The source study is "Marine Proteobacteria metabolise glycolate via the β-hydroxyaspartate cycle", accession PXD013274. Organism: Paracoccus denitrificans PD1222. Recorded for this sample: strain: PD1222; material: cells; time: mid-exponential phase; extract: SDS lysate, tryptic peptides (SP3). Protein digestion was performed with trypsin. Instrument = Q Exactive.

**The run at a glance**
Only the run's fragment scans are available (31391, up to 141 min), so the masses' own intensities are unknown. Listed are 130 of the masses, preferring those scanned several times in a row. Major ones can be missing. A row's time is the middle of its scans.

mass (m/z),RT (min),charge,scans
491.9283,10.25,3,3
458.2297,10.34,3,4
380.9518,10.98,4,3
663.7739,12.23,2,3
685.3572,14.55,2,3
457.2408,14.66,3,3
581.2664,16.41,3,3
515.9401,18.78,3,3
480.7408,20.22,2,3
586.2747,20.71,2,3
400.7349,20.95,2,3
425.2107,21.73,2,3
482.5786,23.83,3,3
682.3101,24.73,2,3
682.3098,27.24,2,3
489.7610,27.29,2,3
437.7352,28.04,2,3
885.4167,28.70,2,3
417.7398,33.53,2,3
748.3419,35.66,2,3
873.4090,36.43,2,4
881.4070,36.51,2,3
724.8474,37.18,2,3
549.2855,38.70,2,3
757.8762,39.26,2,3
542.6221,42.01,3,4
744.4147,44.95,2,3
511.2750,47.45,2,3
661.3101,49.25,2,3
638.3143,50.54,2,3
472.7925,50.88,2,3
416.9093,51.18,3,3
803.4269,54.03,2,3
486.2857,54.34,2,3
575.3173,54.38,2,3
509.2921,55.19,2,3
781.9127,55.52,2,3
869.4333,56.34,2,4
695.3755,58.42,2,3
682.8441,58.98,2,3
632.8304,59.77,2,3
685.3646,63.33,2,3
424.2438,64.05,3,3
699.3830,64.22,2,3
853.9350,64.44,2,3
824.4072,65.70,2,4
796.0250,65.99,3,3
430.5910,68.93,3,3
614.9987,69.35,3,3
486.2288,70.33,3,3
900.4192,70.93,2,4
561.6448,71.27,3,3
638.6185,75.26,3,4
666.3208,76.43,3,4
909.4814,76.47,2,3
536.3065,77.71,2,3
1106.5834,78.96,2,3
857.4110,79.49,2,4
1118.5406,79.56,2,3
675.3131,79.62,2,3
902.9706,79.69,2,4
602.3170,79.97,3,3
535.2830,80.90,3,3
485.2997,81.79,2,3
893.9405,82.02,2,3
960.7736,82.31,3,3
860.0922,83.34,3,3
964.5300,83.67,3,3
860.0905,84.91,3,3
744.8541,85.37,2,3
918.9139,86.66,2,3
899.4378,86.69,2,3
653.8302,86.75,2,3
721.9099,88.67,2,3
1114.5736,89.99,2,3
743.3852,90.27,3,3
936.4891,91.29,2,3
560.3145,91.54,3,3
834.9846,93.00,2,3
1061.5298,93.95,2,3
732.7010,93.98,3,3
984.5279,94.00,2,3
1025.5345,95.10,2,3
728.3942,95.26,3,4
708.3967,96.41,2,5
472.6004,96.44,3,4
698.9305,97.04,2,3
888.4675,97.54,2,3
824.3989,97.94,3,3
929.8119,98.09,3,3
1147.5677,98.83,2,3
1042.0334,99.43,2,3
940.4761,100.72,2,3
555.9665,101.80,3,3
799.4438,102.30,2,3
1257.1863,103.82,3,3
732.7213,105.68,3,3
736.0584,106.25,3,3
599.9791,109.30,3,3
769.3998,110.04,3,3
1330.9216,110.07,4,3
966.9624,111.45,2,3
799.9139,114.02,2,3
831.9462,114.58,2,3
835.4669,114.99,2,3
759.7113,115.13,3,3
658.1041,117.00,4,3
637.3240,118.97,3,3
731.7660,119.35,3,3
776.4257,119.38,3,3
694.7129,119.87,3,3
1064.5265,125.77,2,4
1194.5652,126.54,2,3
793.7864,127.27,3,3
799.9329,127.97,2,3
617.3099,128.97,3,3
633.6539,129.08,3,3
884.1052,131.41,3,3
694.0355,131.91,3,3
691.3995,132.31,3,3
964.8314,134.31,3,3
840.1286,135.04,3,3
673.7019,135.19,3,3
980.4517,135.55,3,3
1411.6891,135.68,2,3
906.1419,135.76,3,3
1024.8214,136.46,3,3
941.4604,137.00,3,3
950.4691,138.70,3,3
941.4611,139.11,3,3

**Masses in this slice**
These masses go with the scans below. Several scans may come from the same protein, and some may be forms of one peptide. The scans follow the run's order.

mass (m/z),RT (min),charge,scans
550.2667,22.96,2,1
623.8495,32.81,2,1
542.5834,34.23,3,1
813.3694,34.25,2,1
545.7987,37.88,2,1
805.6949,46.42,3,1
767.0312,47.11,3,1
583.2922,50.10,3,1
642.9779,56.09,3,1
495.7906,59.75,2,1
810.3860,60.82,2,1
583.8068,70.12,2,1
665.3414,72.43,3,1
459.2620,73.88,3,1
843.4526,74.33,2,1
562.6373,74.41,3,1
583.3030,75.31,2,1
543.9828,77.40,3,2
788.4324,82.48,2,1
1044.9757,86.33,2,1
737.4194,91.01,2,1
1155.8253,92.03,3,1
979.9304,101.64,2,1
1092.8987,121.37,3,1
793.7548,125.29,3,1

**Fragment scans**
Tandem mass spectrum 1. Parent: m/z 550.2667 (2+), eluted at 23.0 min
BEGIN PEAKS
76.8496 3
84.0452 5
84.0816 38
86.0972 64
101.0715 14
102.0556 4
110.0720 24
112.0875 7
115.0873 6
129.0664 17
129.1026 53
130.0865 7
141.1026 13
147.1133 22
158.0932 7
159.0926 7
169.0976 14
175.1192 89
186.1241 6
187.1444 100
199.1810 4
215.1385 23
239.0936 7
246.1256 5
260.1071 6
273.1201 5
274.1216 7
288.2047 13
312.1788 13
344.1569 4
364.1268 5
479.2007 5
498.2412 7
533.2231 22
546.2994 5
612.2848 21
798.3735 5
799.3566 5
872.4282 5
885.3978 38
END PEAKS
Hits:
  TLSWNGEHR, very strong
Peaks accounted for: 84.05 E-H2O immonium; 86.10 L/I immonium; 102.06 E immonium; 110.07 H immonium; 112.09 R-NH3 immonium; 158.09 y1-NH3; 159.09 W immonium; 175.12 y1; 187.14 a2; 215.14 b2; 246.13 SW-CO internal; 274.12 SW internal; 312.18 y2; 498.24 y4; 612.28 y5; 798.37 y6; 885.40 y7

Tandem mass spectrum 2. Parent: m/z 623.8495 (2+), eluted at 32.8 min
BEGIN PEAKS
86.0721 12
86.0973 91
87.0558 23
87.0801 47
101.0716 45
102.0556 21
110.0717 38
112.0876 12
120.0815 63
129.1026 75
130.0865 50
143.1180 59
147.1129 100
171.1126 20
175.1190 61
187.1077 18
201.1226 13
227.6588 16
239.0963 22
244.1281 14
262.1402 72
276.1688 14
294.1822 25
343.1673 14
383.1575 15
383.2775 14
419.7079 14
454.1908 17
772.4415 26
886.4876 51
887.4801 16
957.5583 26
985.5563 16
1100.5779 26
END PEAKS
Hits:
  RIIQNFNVDK, very strong
Peaks accounted for: 86.10 L/I immonium; 87.06 N immonium; 101.07 Q immonium; 112.09 R-NH3 immonium; 120.08 F immonium; 129.10 y1-H2O; 130.09 y1-NH3; 147.11 y1; 244.13 y2-H2O; 262.14 y2; 383.28 b3; 772.44 b6; 886.49 b7; 957.56 a8; 985.56 b8; 1100.58 b9

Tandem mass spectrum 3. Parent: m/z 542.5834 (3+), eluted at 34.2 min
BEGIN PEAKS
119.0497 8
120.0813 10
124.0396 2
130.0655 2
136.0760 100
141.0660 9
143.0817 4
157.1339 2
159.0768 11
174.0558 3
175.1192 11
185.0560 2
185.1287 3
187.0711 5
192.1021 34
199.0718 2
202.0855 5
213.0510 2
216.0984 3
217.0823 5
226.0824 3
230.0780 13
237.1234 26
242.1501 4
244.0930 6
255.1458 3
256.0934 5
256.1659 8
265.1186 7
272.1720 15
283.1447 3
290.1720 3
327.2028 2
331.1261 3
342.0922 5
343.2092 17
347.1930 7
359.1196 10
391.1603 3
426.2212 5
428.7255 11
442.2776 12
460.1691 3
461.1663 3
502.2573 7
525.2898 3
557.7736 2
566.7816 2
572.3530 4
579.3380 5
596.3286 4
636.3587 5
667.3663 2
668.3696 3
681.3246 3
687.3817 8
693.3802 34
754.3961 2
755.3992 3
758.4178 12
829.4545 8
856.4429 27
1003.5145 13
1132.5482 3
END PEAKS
Hits:
  YTDNEFYGGHVAPR, very strong
Peaks accounted for: 120.08 F immonium; 136.08 Y immonium; 175.12 y1; 199.07 TD-H2O internal; 216.10 NE-CO internal; 217.08 TD internal; 226.08 NE-H2O internal; 230.08 DN internal; 237.12 a2; 244.09 NE internal; 255.15 y2-NH3; 265.12 b2; 272.17 y2; 290.17 y5++; 331.13 TDN internal; 343.21 y3; 347.19 y7++; 359.12 DNE internal; 391.16 NEF internal; 428.73 y8++; 442.28 y4; 460.17 TDNE internal; 502.26 y9++; 557.77 y10-H2O++; 566.78 y10++; 579.34 y5; 636.36 y6; 693.38 y7; 856.44 y8; 1003.51 y9; 1132.55 y10

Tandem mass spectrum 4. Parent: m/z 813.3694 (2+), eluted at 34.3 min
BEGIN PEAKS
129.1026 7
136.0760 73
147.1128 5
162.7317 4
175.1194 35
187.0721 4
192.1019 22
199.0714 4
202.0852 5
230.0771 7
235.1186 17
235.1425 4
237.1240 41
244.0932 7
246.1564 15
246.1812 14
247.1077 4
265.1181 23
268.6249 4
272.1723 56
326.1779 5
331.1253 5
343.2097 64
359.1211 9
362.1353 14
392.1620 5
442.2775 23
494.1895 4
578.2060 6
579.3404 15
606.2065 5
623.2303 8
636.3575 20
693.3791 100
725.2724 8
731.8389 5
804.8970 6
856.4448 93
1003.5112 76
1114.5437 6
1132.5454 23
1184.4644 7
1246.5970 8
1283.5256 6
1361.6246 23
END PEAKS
Same neutral mass as scan 3, in a different charge state and at about the same time. Shared peaks include scan 3's y3, y4, y5, y6, y7, y8, y9 and y10.
Hits:
  YTDNEFYGGHVAPR, very strong
Peaks accounted for: 136.08 Y immonium; 175.12 y1; 230.08 DN internal; 237.12 a2; 244.09 NE internal; 247.11 b2-H2O; 265.12 b2; 272.17 y2; 331.13 TDN internal; 343.21 y3; 359.12 DNE internal; 362.14 b3-H2O; 442.28 y4; 494.19 b4; 579.34 y5; 606.21 b5-NH3; 623.23 b5; 636.36 y6; 693.38 y7; 731.84 y13++; 856.44 y8; 1003.51 y9; 1114.54 y10-H2O; 1132.55 y10; 1184.46 b10; 1246.60 y11; 1283.53 b11; 1361.62 y12

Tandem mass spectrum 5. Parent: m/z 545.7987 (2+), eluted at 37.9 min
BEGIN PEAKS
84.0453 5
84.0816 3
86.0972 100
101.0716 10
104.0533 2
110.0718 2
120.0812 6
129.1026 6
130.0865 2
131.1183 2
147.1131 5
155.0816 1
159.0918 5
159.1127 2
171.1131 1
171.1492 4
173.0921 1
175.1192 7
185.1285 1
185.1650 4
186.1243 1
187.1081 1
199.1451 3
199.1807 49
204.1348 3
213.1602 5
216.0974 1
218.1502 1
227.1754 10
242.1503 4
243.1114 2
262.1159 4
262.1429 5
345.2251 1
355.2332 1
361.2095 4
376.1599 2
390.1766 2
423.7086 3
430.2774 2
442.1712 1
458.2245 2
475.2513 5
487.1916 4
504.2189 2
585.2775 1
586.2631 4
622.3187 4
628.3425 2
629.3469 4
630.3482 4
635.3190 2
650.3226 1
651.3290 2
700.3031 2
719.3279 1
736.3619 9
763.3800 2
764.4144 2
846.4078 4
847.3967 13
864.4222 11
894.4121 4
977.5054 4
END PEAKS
Relative to scan 2, the neutral mass is about 156.10 Da lighter. Shared peaks include that scan's y1 and y2. Moved by the same mass: scan 2's b3 to 227.18 (b2 here).
Hits:
  IIQNFNVDK, very strong
Peaks accounted for: 84.05 Q-NH3 immonium; 84.08 K-NH3 immonium; 86.10 L/I immonium; 101.07 Q immonium; 120.08 F immonium; 129.10 y1-H2O; 130.09 y1-NH3; 147.11 y1; 199.18 a2; 227.18 b2; 242.15 IQ internal; 262.14 y2; 355.23 b3; 361.21 y3; 376.16 NFN internal; 390.18 QNF internal; 423.71 y7-H2O++; 458.22 y4-NH3; 475.25 y4; 504.22 QNFN internal; 622.32 y5; 736.36 y6; 846.41 y7-H2O; 847.40 y7-NH3; 864.42 y7; 977.51 y8

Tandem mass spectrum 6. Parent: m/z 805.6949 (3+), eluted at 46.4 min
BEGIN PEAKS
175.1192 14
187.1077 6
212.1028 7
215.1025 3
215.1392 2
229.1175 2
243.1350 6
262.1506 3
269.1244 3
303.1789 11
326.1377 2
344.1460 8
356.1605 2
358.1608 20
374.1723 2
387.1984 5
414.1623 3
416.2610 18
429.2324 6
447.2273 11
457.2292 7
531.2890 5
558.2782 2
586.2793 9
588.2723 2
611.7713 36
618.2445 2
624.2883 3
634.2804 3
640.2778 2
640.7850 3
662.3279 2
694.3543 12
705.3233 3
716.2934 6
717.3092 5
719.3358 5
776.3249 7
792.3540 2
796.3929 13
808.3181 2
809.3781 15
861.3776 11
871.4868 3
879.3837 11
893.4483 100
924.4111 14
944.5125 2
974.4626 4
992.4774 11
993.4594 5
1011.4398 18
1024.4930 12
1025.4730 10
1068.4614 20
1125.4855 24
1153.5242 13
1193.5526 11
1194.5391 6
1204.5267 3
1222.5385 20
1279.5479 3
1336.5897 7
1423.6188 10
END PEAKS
Hits:
  KFDQDASSISGGPGGSDDYDLGAR, very strong
Peaks accounted for: 175.12 y1; 212.10 GGP internal; 229.12 DL internal; 269.12 GGPG internal; 303.18 y3; 374.17 b3-NH3; 414.16 PGGSD internal; 416.26 y4; 531.29 y5; 588.27 b12-H2O++; 611.77 y12++; 634.28 b5; 640.28 y13++; 640.79 y13++ 13C; 694.35 y6; 705.32 b6; 792.35 b7; 809.38 y7; 861.38 b18++; 879.38 b8; 924.41 y8; 974.46 b9-H2O; 992.48 b9; 1011.44 y9; 1068.46 y10; 1125.49 y11; 1193.55 b12; 1204.53 y12-H2O; 1222.54 y12; 1279.55 y13; 1336.59 y14; 1423.62 y15

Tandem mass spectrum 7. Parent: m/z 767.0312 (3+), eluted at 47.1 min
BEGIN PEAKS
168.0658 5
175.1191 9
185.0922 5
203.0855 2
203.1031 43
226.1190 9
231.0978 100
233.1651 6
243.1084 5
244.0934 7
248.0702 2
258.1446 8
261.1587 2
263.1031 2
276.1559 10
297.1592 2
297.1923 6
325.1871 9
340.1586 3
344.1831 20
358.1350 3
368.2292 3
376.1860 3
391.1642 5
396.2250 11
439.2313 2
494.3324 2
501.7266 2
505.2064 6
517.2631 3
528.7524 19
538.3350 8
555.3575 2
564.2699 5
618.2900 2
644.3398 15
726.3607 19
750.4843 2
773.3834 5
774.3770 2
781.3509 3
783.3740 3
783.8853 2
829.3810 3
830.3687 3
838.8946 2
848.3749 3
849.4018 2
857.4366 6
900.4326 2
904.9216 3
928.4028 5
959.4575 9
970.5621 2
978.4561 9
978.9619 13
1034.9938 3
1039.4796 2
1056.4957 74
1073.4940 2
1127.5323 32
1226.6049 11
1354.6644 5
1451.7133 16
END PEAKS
Hits:
  TEIFDQNPGAVAPGEEPRDEK, very strong
Peaks accounted for: 203.10 a2; 226.12 PGA internal; 231.10 b2; 233.17 IF-CO internal; 243.11 QN internal; 244.09 DQ internal; 258.14 y2-H2O; 261.16 IF internal; 263.10 FD internal; 276.16 y2; 325.19 PGAV internal; 344.18 b3; 358.14 DQN internal; 376.19 IFD internal; 391.16 FDQ internal; 396.23 PGAVA internal; 505.21 FDQN internal; 528.75 y9++; 564.27 y10++; 644.34 y5; 726.36 y14++; 773.38 y6; 774.38 y15-H2O++; 783.37 y15++; 830.37 b7-H2O; 838.89 y16-NH3++; 848.37 b7; 904.92 y17++; 928.40 b8-NH3; 959.46 y8; 978.46 y18++; 978.96 y18++ 13C; 1034.99 y19++; 1039.48 y9-NH3; 1056.50 y9; 1073.49 b10; 1127.53 y10; 1226.60 y11; 1354.66 y13; 1451.71 y14

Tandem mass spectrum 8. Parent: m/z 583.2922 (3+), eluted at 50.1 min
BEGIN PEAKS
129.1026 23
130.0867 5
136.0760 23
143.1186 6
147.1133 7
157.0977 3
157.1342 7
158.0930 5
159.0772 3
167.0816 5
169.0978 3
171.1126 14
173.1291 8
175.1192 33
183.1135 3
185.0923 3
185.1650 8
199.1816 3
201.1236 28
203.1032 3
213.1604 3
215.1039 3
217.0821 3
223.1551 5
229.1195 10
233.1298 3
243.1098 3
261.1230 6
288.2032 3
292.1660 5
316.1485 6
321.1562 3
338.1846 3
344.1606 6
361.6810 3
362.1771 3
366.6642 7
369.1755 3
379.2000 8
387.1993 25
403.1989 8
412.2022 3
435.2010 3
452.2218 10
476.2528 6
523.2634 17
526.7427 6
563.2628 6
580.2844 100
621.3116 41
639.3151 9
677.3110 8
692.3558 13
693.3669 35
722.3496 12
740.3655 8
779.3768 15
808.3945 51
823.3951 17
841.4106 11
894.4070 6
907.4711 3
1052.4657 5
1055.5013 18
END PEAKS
Hits:
  KYSPYTTVDIGANYR, very strong
Peaks accounted for: 136.08 Y immonium; 143.12 IG-CO internal; 157.10 SP-CO internal; 158.09 y1-NH3; 167.08 SP-H2O internal; 171.11 IG internal; 173.13 TV-CO internal; 175.12 y1; 183.11 TV-H2O internal; 185.09 SP internal; 201.12 TV internal; 203.10 TT internal; 215.10 VD internal; 229.12 DI internal; 233.13 PY-CO internal; 243.11 GAN internal; 261.12 PY internal; 292.17 b2; 316.15 TVD internal; 321.16 y2-NH3; 338.18 y2; 361.68 b6-H2O++; 362.18 b3-NH3; 379.20 b3; 412.20 b7-H2O++; 435.20 y3-NH3; 452.22 y3; 476.25 b4; 523.26 y4; 563.26 y5-NH3; 580.28 y5; 621.31 b5-H2O; 639.32 b5; 677.31 PYTTVD internal; 693.37 y6; 722.35 b6-H2O; 740.37 b6; 808.39 y7; 823.40 b7-H2O; 841.41 b7; 907.47 y8; 1055.50 b9

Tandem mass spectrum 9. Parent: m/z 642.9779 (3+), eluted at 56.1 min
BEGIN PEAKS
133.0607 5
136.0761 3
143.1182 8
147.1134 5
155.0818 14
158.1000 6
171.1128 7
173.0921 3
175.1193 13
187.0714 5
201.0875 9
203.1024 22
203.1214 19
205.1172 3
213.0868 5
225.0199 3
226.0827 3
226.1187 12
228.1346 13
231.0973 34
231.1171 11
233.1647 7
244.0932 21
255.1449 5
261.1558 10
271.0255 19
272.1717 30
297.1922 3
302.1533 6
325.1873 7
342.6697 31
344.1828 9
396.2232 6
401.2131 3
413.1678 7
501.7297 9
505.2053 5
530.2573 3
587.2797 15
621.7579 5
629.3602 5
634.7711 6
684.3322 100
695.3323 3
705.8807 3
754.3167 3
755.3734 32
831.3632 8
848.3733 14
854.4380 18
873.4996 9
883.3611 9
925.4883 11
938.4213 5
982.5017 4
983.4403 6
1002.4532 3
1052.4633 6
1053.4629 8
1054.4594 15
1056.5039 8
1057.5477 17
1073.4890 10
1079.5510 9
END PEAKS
Compared with scan 7, this peptide measures about 372.16 Da lighter. The peaks in common include that scan's b2, b3, b7 and b10. Shifted by that mass, divided by the ion's charge: scan 7's y5 to 272.17 (y2 here), y6 to 401.21 (y3 here), y9 to 684.33 (y6 here), y9++ to 342.67 (y6++ here), y10 to 755.37 (y7 here).
Hits:
  TEIFDQNPGAVAPGEEPR, very strong
Peaks accounted for: 143.12 AV-CO internal; 155.08 PG internal; 171.11 AV internal; 175.12 y1; 187.07 GE internal; 203.10 a2; 213.09 b2-H2O; 226.12 PGA internal; 228.13 GAV internal; 231.10 b2; 244.09 DQ internal; 255.14 y2-NH3; 272.17 y2; 325.19 PGAV internal; 342.67 y6++; 344.18 b3; 396.22 PGAVA internal; 401.21 y3; 413.17 PGEE internal; 505.21 FDQN internal; 530.26 y4; 587.28 y5; 684.33 y6; 755.37 y7; 848.37 b7; 854.44 y8; 982.50 y10; 1002.45 b9; 1073.49 b10; 1079.55 y11

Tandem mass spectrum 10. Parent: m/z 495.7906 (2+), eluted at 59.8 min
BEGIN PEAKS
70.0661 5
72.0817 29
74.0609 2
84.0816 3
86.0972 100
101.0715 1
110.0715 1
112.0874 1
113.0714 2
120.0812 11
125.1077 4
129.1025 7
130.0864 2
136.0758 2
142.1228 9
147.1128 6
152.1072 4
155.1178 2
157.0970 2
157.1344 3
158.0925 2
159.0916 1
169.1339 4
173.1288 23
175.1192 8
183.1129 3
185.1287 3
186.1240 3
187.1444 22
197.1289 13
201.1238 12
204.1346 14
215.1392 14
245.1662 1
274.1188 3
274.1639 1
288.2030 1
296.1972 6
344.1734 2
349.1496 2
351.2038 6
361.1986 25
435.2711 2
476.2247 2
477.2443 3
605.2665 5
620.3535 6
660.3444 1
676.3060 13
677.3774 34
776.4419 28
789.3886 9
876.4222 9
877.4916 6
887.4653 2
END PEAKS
Hits:
  LTVGGQFLR, very strong
Peaks accounted for: 72.08 V immonium; 74.06 T immonium; 86.10 L/I immonium; 101.07 Q immonium; 112.09 R-NH3 immonium; 120.08 F immonium; 129.10 VG-CO internal; 157.10 VG internal; 158.09 y1-NH3; 173.13 TV-CO internal; 175.12 y1; 183.11 TV-H2O internal; 187.14 a2; 197.13 b2-H2O; 201.12 TV internal; 215.14 b2; 288.20 y2; 296.20 b3-H2O; 435.27 y3; 620.35 y5; 660.34 y6-NH3; 677.38 y6; 776.44 y7; 877.49 y8

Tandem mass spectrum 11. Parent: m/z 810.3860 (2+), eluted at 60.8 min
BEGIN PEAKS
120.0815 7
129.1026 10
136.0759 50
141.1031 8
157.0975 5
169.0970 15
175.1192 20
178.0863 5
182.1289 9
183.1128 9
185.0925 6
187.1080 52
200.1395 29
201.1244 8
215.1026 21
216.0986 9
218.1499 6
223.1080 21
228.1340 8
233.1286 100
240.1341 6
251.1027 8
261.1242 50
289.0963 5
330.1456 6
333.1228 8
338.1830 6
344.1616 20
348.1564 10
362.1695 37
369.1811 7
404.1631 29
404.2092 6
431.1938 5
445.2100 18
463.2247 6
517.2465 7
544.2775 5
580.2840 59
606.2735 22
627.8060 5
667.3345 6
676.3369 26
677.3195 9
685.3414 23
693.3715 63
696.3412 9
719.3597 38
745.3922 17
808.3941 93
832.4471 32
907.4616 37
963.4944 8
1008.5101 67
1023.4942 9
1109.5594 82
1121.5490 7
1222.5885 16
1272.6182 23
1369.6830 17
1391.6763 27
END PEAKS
Relative to scan 8, the neutral mass is about 128.10 Da lighter. Recurring here: that scan's y1, y2, y5, y6, y7 and y8. Shifted by that mass: that scan's b3 to 251.10 (b2 here), b4 to 348.16 (b3 here).
Hits:
  YSPYTTVDIGANYR, very strong
Peaks accounted for: 136.08 Y immonium; 157.10 SP-CO internal; 175.12 y1; 183.11 TV-H2O internal; 185.09 SP internal; 187.11 VD-CO internal; 201.12 TV internal; 215.10 VD internal; 223.11 a2; 233.13 PY-CO internal; 251.10 b2; 261.12 PY internal; 330.15 b3-H2O; 338.18 y2; 344.16 PYT-H2O internal; 348.16 b3; 362.17 PYT internal; 580.28 y5; 627.81 y11-H2O++; 676.34 y6-NH3; 677.32 PYTTVD internal; 685.34 y12++; 693.37 y6; 808.39 y7; 907.46 y8; 1008.51 y9; 1109.56 y10; 1272.62 y11; 1369.68 y12

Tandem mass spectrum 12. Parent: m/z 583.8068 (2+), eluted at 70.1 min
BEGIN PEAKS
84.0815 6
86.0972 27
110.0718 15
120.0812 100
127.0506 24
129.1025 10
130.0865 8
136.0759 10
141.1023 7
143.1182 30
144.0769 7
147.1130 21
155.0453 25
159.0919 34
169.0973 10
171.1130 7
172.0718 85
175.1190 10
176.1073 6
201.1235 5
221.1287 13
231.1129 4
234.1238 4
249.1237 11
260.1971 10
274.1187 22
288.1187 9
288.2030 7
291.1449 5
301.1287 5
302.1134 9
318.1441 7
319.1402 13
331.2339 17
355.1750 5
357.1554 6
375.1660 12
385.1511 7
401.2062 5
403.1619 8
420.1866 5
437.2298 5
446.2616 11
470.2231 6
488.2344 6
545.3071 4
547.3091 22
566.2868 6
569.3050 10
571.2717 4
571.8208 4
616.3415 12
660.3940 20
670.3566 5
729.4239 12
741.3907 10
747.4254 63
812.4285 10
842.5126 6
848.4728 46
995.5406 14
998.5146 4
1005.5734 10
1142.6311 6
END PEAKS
Hits:
  GNFTSLTDALK, very strong
Peaks accounted for: 84.08 K-NH3 immonium; 86.10 L/I immonium; 120.08 F immonium; 129.10 y1-H2O; 130.09 y1-NH3; 144.08 a2; 147.11 y1; 155.05 b2-NH3; 172.07 b2; 201.12 SL internal; 221.13 FT-CO internal; 231.11 FT-H2O internal; 249.12 FT internal; 260.20 y2; 288.12 TDA internal; 291.14 a3; 301.13 b3-H2O; 302.11 b3-NH3; 319.14 b3; 331.23 y3; 401.21 LTDA internal; 403.16 b4-NH3; 420.19 b4; 446.26 y4; 547.31 y5; 660.39 y6; 747.43 y7; 848.47 y8; 995.54 y9

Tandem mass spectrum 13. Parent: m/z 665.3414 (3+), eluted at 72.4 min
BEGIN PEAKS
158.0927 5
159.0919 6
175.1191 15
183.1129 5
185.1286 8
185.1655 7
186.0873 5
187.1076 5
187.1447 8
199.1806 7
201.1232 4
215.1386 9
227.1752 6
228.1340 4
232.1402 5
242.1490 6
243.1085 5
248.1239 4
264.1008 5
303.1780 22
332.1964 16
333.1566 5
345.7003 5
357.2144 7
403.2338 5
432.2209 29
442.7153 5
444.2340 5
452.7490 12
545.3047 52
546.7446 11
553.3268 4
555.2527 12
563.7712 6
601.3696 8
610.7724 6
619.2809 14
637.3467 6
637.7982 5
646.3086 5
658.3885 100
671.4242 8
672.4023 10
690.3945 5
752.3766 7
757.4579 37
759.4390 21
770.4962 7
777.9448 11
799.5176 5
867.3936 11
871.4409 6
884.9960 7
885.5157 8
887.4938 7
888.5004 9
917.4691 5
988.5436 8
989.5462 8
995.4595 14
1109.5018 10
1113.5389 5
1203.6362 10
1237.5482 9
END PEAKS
Hits:
  LTWHVDDQNQVLLEAGR, very strong
Peaks accounted for: 158.09 y1-NH3; 159.09 W immonium; 175.12 y1; 187.14 a2; 199.18 LL-CO internal; 215.14 b2; 227.18 LL internal; 228.13 QV internal; 232.14 y2; 243.11 QN internal; 303.18 y3; 432.22 y4; 545.30 y5; 546.74 b9-NH3++; 555.25 b9++; 610.77 b10-NH3++; 619.28 b10++; 637.35 b5; 658.39 y6; 752.38 b6; 757.46 y7; 867.39 b7; 885.52 y8; 995.46 b8; 1109.50 b9
Apparently also in the isolation window: KLDPVHVDVTQSAAELIR/3 at m/z 664.37, with 357.21 b3; 601.37 y5; 672.40 y6; 690.39 b6; 759.44 y7; 887.49 y8; 988.54 y9

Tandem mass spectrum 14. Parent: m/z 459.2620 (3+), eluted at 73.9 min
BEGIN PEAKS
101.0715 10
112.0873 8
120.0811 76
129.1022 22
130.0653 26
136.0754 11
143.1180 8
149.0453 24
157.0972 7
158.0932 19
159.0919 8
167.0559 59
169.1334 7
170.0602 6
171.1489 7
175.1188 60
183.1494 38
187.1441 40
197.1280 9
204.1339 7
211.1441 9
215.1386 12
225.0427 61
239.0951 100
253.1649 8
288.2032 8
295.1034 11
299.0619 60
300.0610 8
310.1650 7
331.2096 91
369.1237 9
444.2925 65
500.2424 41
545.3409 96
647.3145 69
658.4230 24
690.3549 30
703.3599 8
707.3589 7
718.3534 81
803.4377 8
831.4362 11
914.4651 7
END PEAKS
Hits:
  LRDDFALTLGVR, very strong
Peaks accounted for: 112.09 R-NH3 immonium; 120.08 F immonium; 129.10 GV-CO internal; 157.10 GV internal; 158.09 y1-NH3; 175.12 y1; 187.14 LT-CO internal; 197.13 LT-H2O internal; 215.14 LT internal; 253.16 b2-NH3; 331.21 y3; 444.29 y4; 500.24 b4; 545.34 y5; 647.31 b5; 658.42 y6; 690.35 a6; 718.35 b6; 803.44 a7; 831.44 b7; 914.47 b8-H2O

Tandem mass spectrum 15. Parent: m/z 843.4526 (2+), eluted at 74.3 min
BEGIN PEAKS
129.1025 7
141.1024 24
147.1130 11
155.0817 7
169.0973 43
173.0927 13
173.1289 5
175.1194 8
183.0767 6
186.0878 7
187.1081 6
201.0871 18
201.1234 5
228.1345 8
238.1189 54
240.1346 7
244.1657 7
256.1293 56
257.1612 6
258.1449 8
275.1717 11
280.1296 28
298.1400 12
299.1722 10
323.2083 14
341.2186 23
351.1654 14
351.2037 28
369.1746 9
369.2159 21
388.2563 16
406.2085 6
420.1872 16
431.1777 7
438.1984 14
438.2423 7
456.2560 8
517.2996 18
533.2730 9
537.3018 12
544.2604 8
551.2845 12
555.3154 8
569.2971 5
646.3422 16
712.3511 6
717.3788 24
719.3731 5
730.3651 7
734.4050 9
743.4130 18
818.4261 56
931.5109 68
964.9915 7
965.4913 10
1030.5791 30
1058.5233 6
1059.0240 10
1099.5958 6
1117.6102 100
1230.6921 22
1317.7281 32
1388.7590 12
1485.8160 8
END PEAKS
Hits:
  EAPASISVITAEELQK, very strong
Peaks accounted for: 129.10 y1-H2O; 141.10 AP-CO internal; 147.11 y1; 169.10 AP internal; 173.09 a2; 173.13 SI-CO internal; 183.08 b2-H2O; 187.11 SV internal; 201.09 b2; 201.12 SI internal; 238.12 PAS-H2O internal; 240.13 APA internal; 256.13 PAS internal; 257.16 y2-H2O; 258.14 y2-NH3; 275.17 y2; 280.13 b3-H2O; 298.14 b3; 351.17 b4-H2O; 369.17 b4; 369.22 PASI internal; 388.26 y3; 431.18 TAEE internal; 438.20 b5-H2O; 517.30 y4; 551.28 b6-H2O; 555.32 PASISV internal; 569.30 b6; 646.34 y5; 717.38 y6; 734.41 y14-H2O++; 743.41 y14++; 818.43 y7; 931.51 y8; 1030.58 y9; 1099.60 y10-H2O; 1117.61 y10; 1230.69 y11; 1317.73 y12; 1388.76 y13; 1485.82 y14

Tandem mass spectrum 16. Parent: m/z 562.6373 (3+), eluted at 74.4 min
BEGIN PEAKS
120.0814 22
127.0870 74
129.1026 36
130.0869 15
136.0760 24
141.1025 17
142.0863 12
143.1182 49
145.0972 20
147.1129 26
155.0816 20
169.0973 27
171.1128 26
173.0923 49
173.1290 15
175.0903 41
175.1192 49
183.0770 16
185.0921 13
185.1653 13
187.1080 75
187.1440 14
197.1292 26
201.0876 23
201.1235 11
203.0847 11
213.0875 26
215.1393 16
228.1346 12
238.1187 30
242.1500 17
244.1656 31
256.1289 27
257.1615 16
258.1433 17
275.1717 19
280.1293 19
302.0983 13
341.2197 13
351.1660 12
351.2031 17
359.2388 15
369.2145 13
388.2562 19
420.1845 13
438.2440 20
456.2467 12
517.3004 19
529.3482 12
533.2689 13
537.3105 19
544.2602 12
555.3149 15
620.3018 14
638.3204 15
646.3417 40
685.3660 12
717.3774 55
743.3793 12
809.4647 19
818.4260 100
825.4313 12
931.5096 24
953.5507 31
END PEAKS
Same neutral mass as scan 15, at another charge and at about the same time. Shared peaks include that scan's y1, y2, y3, y4, y5, y6, y7 and y8.
Hits:
  EAPASISVITAEELQK, very strong
Peaks accounted for: 129.10 y1-H2O; 130.09 y1-NH3; 147.11 y1; 173.09 a2; 183.08 b2-H2O; 201.09 b2; 238.12 PAS-H2O internal; 256.13 PAS internal; 257.16 y2-H2O; 258.14 y2-NH3; 275.17 y2; 280.13 b3-H2O; 351.17 b4-H2O; 369.21 PASI internal; 388.26 y3; 456.25 PASIS internal; 517.30 y4; 555.31 PASISV internal; 638.32 b7-H2O; 646.34 y5; 717.38 y6; 818.43 y7; 931.51 y8

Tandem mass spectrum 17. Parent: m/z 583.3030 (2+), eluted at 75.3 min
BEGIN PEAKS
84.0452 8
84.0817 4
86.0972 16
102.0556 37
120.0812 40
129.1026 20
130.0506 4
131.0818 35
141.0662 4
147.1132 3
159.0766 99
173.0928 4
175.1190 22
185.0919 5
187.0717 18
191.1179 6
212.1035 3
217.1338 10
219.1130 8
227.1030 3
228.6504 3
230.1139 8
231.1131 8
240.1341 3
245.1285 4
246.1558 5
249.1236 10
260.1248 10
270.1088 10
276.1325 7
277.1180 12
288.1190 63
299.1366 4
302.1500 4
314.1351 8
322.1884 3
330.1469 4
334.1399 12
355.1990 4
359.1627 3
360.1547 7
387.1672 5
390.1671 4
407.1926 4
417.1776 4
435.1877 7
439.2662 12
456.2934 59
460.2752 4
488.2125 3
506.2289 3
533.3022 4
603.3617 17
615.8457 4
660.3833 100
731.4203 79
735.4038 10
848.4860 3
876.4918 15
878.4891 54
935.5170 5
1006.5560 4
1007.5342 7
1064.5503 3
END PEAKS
Hits:
  TGEFAGFPLAR, very strong
Peaks accounted for: 84.05 E-H2O immonium; 86.10 L/I immonium; 102.06 E immonium; 120.08 F immonium; 131.08 a2; 141.07 b2-H2O; 159.08 b2; 175.12 y1; 187.07 GE internal; 191.12 FA-CO internal; 217.13 FP-CO internal; 219.11 FA internal; 245.13 FP internal; 246.16 y2; 249.12 EF-CO internal; 260.12 a3; 270.11 b3-H2O; 276.13 FAG internal; 277.12 EF internal; 288.12 b3; 302.15 GFP internal; 334.14 GEF internal; 407.19 a4; 417.18 b4-H2O; 435.19 b4; 439.27 y4-NH3; 456.29 y4; 488.21 b5-H2O; 506.23 b5; 603.36 y5; 660.38 y6; 731.42 y7; 878.49 y8; 1007.53 y9; 1064.55 y10
Apparently also in the isolation window: SAASLFQAIEK/2 at m/z 582.82, with 147.11 y1; 230.11 b3; 460.28 y4; 735.40 y6; 848.49 y7; 935.52 y8; 1006.56 y9

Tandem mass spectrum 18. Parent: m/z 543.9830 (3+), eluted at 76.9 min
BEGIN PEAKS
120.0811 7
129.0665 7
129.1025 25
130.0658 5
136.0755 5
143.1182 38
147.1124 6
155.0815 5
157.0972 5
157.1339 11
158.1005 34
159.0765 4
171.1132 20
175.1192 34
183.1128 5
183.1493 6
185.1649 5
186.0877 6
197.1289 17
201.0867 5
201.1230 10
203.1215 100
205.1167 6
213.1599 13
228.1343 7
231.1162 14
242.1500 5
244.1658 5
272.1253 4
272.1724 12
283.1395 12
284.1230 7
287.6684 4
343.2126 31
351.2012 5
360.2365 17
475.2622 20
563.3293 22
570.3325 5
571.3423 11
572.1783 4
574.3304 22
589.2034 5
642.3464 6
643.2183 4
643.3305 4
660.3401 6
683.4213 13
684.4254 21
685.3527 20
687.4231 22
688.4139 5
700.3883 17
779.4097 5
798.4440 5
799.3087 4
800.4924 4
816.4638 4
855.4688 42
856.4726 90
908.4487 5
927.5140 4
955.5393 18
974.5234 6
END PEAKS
Hits:
  GLPGQYTLILVDGKR, very strong
Peaks accounted for: 136.08 Y immonium; 143.12 a2; 171.11 b2; 175.12 y1; 272.13 VDG internal; 283.14 PGQ internal; 287.67 y5++; 343.21 y3-NH3; 360.24 y3; 475.26 y4; 574.33 y5; 660.34 PGQYTL internal; 687.42 y6; 800.49 y7

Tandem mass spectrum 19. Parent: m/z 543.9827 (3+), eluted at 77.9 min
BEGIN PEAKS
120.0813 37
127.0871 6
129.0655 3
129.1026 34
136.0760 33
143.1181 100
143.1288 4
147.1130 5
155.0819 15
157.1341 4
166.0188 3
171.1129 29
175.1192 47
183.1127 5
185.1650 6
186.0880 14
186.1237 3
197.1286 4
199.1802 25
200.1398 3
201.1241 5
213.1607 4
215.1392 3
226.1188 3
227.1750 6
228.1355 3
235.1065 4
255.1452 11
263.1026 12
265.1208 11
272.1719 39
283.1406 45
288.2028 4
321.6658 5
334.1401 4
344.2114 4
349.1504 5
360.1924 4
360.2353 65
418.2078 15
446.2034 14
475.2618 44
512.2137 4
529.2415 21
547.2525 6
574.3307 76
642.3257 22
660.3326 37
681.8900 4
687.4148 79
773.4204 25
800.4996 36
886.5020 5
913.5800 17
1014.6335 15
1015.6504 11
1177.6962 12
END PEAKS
Same precursor as scan 18. Shared peaks include that scan's b2, y1, y3, y4, y5, y6 and y7.
Hits:
  GLPGQYTLILVDGKR, very strong
Peaks accounted for: 127.09 PG-CO internal; 136.08 Y immonium; 143.12 a2; 155.08 PG internal; 171.11 b2; 175.12 y1; 185.17 LV-CO internal; 186.09 GQ internal; 186.12 GK internal; 197.13 TL-H2O internal; 199.18 LI-CO internal; 213.16 LV internal; 215.14 TL internal; 227.18 LI internal; 265.12 YT internal; 283.14 PGQ internal; 344.21 y6++; 349.15 GQY internal; 360.24 y3; 446.20 PGQY internal; 475.26 y4; 547.25 PGQYT internal; 574.33 y5; 660.33 PGQYTL internal; 681.89 y12++; 687.41 y6; 800.50 y7; 913.58 y8; 1014.63 y9; 1177.70 y10

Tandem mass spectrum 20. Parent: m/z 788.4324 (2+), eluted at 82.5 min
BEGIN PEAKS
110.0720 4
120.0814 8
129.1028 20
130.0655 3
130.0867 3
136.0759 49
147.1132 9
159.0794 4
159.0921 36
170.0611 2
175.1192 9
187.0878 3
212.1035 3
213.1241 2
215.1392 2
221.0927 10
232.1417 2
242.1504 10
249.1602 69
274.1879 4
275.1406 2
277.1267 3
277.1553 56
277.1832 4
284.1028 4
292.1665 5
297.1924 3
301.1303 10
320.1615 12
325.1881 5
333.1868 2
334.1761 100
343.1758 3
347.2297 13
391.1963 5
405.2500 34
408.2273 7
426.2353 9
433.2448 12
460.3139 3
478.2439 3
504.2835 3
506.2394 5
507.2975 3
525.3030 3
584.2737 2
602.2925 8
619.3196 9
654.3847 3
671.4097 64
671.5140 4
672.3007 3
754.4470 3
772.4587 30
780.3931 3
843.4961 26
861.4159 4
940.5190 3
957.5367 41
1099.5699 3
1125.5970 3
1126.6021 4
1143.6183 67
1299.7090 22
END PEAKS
Hits:
  IYGVWNATPNLTVK, very strong
Peaks accounted for: 129.10 y1-H2O; 130.09 y1-NH3; 136.08 Y immonium; 147.11 y1; 159.09 W immonium; 212.10 PN internal; 215.14 LT internal; 221.09 YG internal; 249.16 a2; 277.16 b2; 301.13 WN internal; 320.16 YGV internal; 325.19 PNL internal; 334.18 b3; 343.18 GVW internal; 347.23 y3; 405.25 a4; 426.24 TPNL internal; 433.24 b4; 460.31 y4; 506.24 YGVW internal; 525.30 PNLTV internal; 619.32 b5; 654.38 y6-NH3; 671.41 y6; 754.45 y7-H2O; 772.46 y7; 843.50 y8; 940.52 y9-NH3; 957.54 y9; 1126.60 y10-NH3; 1143.62 y10; 1299.71 y12

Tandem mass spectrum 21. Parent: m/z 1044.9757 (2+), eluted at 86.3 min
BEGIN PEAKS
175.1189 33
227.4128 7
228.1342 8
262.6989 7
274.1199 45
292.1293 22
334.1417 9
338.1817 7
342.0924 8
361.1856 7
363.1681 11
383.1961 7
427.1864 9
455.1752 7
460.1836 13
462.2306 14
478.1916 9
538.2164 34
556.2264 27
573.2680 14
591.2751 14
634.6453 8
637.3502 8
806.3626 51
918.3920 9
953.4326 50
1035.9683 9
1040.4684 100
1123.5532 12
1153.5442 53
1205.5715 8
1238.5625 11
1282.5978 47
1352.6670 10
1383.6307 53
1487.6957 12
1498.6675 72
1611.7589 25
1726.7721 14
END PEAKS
Hits:
  GSFADLDTELSFSQETGER, very strong
Peaks accounted for: 175.12 y1; 274.12 b3-H2O; 292.13 b3; 334.14 FAD internal; 361.19 y3; 363.17 b4; 460.18 b5-H2O; 462.23 y4; 478.19 b5; 573.27 b6-H2O; 591.28 b6; 806.36 y7; 918.39 b9-H2O; 953.43 y8; 1035.97 precursor-H2O++; 1040.47 y9; 1153.54 y10; 1282.60 y11; 1383.63 y12; 1498.67 b14; 1611.76 y14; 1726.77 y15

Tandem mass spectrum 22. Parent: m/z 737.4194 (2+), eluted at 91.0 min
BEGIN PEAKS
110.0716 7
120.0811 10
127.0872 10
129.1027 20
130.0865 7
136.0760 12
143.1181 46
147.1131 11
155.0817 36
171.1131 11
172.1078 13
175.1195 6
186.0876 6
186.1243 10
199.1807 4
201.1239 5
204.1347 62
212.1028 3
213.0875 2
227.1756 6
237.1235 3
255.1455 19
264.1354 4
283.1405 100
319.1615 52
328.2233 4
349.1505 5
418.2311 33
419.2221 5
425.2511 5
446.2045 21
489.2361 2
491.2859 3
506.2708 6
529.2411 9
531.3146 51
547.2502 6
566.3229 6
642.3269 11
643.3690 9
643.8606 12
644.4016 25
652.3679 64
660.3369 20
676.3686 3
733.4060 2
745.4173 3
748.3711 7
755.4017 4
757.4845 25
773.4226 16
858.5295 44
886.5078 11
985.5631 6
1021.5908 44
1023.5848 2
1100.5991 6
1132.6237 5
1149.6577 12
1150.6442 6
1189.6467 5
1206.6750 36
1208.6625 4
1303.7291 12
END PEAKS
Against scan 19, the neutral mass is about 156.10 Da lighter. Recurring here: scan 19's b2. Moved by the same mass: scan 19's y3 to 204.13 (y2 here), y4 to 319.16 (y3 here), y5 to 418.23 (y4 here), y6 to 531.31 (y5 here), y7 to 644.40 (y6 here).
Hits:
  GLPGQYTLILVDGK, very strong
Peaks accounted for: 127.09 PG-CO internal; 129.10 y1-H2O; 130.09 y1-NH3; 136.08 Y immonium; 143.12 a2; 147.11 y1; 155.08 PG internal; 171.11 b2; 186.09 GQ internal; 186.12 y2-H2O; 199.18 LI-CO internal; 204.13 y2; 227.18 LI internal; 283.14 PGQ internal; 319.16 y3; 328.22 TLI internal; 349.15 GQY internal; 418.23 y4; 446.20 PGQY internal; 491.29 YTLI internal; 531.31 y5; 547.25 PGQYT internal; 566.32 y10-H2O++; 643.37 y12-H2O++; 643.86 y12-NH3++; 644.40 y6; 652.37 y12++; 660.34 PGQYTL internal; 757.48 y7; 858.53 y8; 1021.59 y9; 1132.62 y10-NH3; 1149.66 y10; 1189.65 y11-NH3; 1206.68 y11; 1303.73 y12

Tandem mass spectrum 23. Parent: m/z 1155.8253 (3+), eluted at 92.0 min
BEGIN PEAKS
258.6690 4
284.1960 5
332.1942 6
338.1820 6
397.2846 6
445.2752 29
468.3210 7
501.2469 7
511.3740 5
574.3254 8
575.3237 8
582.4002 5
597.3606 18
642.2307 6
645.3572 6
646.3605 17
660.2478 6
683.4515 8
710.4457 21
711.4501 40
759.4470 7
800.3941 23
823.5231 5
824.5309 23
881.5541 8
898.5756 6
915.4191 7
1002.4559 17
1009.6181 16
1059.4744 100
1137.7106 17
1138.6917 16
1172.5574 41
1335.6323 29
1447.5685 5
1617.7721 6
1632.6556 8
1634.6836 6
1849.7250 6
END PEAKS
Hits:
  DTDGDGVIDEHEYWTDGPQYLGSDGELYYR, strong
Peaks accounted for: 338.18 y2; 501.25 y3; 642.23 b7-H2O; 660.25 b7; 800.39 y6; 915.42 y7; 1002.46 y8; 1059.47 y9; 1172.56 y10; 1335.63 y11; 1617.77 y14; 1632.66 b14

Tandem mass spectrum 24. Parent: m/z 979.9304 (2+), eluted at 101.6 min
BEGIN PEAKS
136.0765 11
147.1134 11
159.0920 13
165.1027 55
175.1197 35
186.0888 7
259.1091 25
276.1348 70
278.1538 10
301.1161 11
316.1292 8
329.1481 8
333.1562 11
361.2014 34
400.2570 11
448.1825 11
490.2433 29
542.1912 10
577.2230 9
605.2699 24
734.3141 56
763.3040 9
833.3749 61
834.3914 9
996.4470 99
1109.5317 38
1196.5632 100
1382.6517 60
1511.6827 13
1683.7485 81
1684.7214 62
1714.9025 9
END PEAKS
Hits:
  FQGDEWSLYVEDEWR, very strong
Peaks accounted for: 136.08 Y immonium; 159.09 W immonium; 175.12 y1; 186.09 QG internal; 259.11 b2-NH3; 276.13 b2; 301.12 QGD internal; 316.13 b3-NH3; 333.16 b3; 361.20 y2; 448.18 b4; 490.24 y3; 577.22 b5; 605.27 y4; 734.31 y5; 763.30 b6; 833.37 y6; 996.45 y7; 1109.53 y8; 1196.56 y9; 1382.65 y10; 1511.68 y11; 1683.75 y13

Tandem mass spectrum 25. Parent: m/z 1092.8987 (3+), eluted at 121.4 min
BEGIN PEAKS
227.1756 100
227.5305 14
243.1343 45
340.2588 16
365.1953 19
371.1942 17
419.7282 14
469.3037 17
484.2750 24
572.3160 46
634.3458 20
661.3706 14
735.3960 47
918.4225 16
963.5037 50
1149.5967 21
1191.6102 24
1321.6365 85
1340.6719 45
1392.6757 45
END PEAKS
Hits:
  IIQNFNVDKAEISGLELAGDWDITSTLSAR, strong
Peaks accounted for: 227.18 b2; 243.13 EI internal; 371.19 ELAG internal; 572.32 b10++; 634.35 y6; 735.40 y7; 963.50 y9; 1149.60 y10; 1321.64 y12; 1392.68 y13

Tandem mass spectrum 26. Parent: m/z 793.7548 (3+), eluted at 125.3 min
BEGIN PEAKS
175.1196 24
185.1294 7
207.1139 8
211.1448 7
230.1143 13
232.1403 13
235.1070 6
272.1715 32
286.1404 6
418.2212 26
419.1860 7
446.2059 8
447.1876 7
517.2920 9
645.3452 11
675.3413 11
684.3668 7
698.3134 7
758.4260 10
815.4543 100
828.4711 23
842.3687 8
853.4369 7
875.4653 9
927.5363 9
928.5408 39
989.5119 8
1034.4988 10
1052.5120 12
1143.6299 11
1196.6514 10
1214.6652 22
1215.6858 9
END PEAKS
Hits:
  QTSFYASGPLIANTLGLQVWGR, very strong
Peaks accounted for: 175.12 y1; 185.13 IA internal; 207.11 SF-CO internal; 211.14 PL internal; 230.11 b2; 232.14 y2; 235.11 SF internal; 418.22 y3; 446.21 b4-H2O; 447.19 b4-NH3; 517.29 y4; 645.35 y5; 698.31 b6; 758.43 y6; 815.45 y7; 842.37 b8; 928.54 y8; 1034.50 b10-H2O; 1052.51 b10; 1143.63 y10; 1196.65 y11-H2O; 1214.67 y11

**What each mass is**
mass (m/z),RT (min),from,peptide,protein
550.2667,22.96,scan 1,TLSWNGEHR,TonB-dependent receptor (A1B3P4)
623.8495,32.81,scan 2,RIIQNFNVDK,TonB-dependent receptor (A1B3P4)
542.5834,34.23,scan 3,YTDNEFYGGHVAPR,TonB-dependent receptor (A1B3P4)
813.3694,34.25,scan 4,YTDNEFYGGHVAPR,TonB-dependent receptor (A1B3P4)
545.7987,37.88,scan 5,IIQNFNVDK,TonB-dependent receptor (A1B3P4)
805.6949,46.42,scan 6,KFDQDASSISGGPGGSDDYDLGAR,TonB-dependent receptor (A1B3P4)
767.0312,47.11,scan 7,TEIFDQNPGAVAPGEEPRDEK,TonB-dependent receptor (A1B3P4)
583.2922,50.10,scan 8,KYSPYTTVDIGANYR,TonB-dependent receptor (A1B3P4)
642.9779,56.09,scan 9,TEIFDQNPGAVAPGEEPR,TonB-dependent receptor (A1B3P4)
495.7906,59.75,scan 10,LTVGGQFLR,TonB-dependent receptor (A1B3P4)
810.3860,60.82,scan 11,YSPYTTVDIGANYR,TonB-dependent receptor (A1B3P4)
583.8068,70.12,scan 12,GNFTSLTDALK,TonB-dependent receptor (A1B3P4)
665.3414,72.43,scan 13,LTWHVDDQNQVLLEAGR,TonB-dependent receptor (A1B3P4)
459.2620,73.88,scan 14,LRDDFALTLGVR,TonB-dependent receptor (A1B3P4)
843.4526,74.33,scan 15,EAPASISVITAEELQK,TonB-dependent receptor (A1B3P4)
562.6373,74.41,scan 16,EAPASISVITAEELQK,TonB-dependent receptor (A1B3P4)
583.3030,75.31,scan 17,TGEFAGFPLAR,TonB-dependent receptor (A1B3P4)
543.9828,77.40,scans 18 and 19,GLPGQYTLILVDGKR,TonB-dependent receptor (A1B3P4)
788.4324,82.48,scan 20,IYGVWNATPNLTVK,TonB-dependent receptor (A1B3P4)
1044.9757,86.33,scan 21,GSFADLDTELSFSQETGER,TonB-dependent receptor (A1B3P4)
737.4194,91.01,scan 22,GLPGQYTLILVDGK,TonB-dependent receptor (A1B3P4)
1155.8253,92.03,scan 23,DTDGDGVIDEHEYWTDGPQYLGSDGELYYR,TonB-dependent receptor (A1B3P4)
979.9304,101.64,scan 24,FQGDEWSLYVEDEWR,TonB-dependent receptor (A1B3P4)
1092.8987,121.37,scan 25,IIQNFNVDKAEISGLELAGDWDITSTLSAR,TonB-dependent receptor (A1B3P4)
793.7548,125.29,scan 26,QTSFYASGPLIANTLGLQVWGR,TonB-dependent receptor (A1B3P4)

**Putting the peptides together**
- Scans 1, 2, 3, 4, 5, 6, 7, 8, 9, 10, 11, 12, 13, 14, 15, 16, 17, 18, 19, 20, 21, 22, 23, 24, 25 and 26: 23 peptides of TonB-dependent receptor (Pden_2046, A1B3P4). These scans cover residues 62-88, 108-122, 202-264, 291-309, 342-435, 522-582, 594-604 and 658-672 of its 713 residues.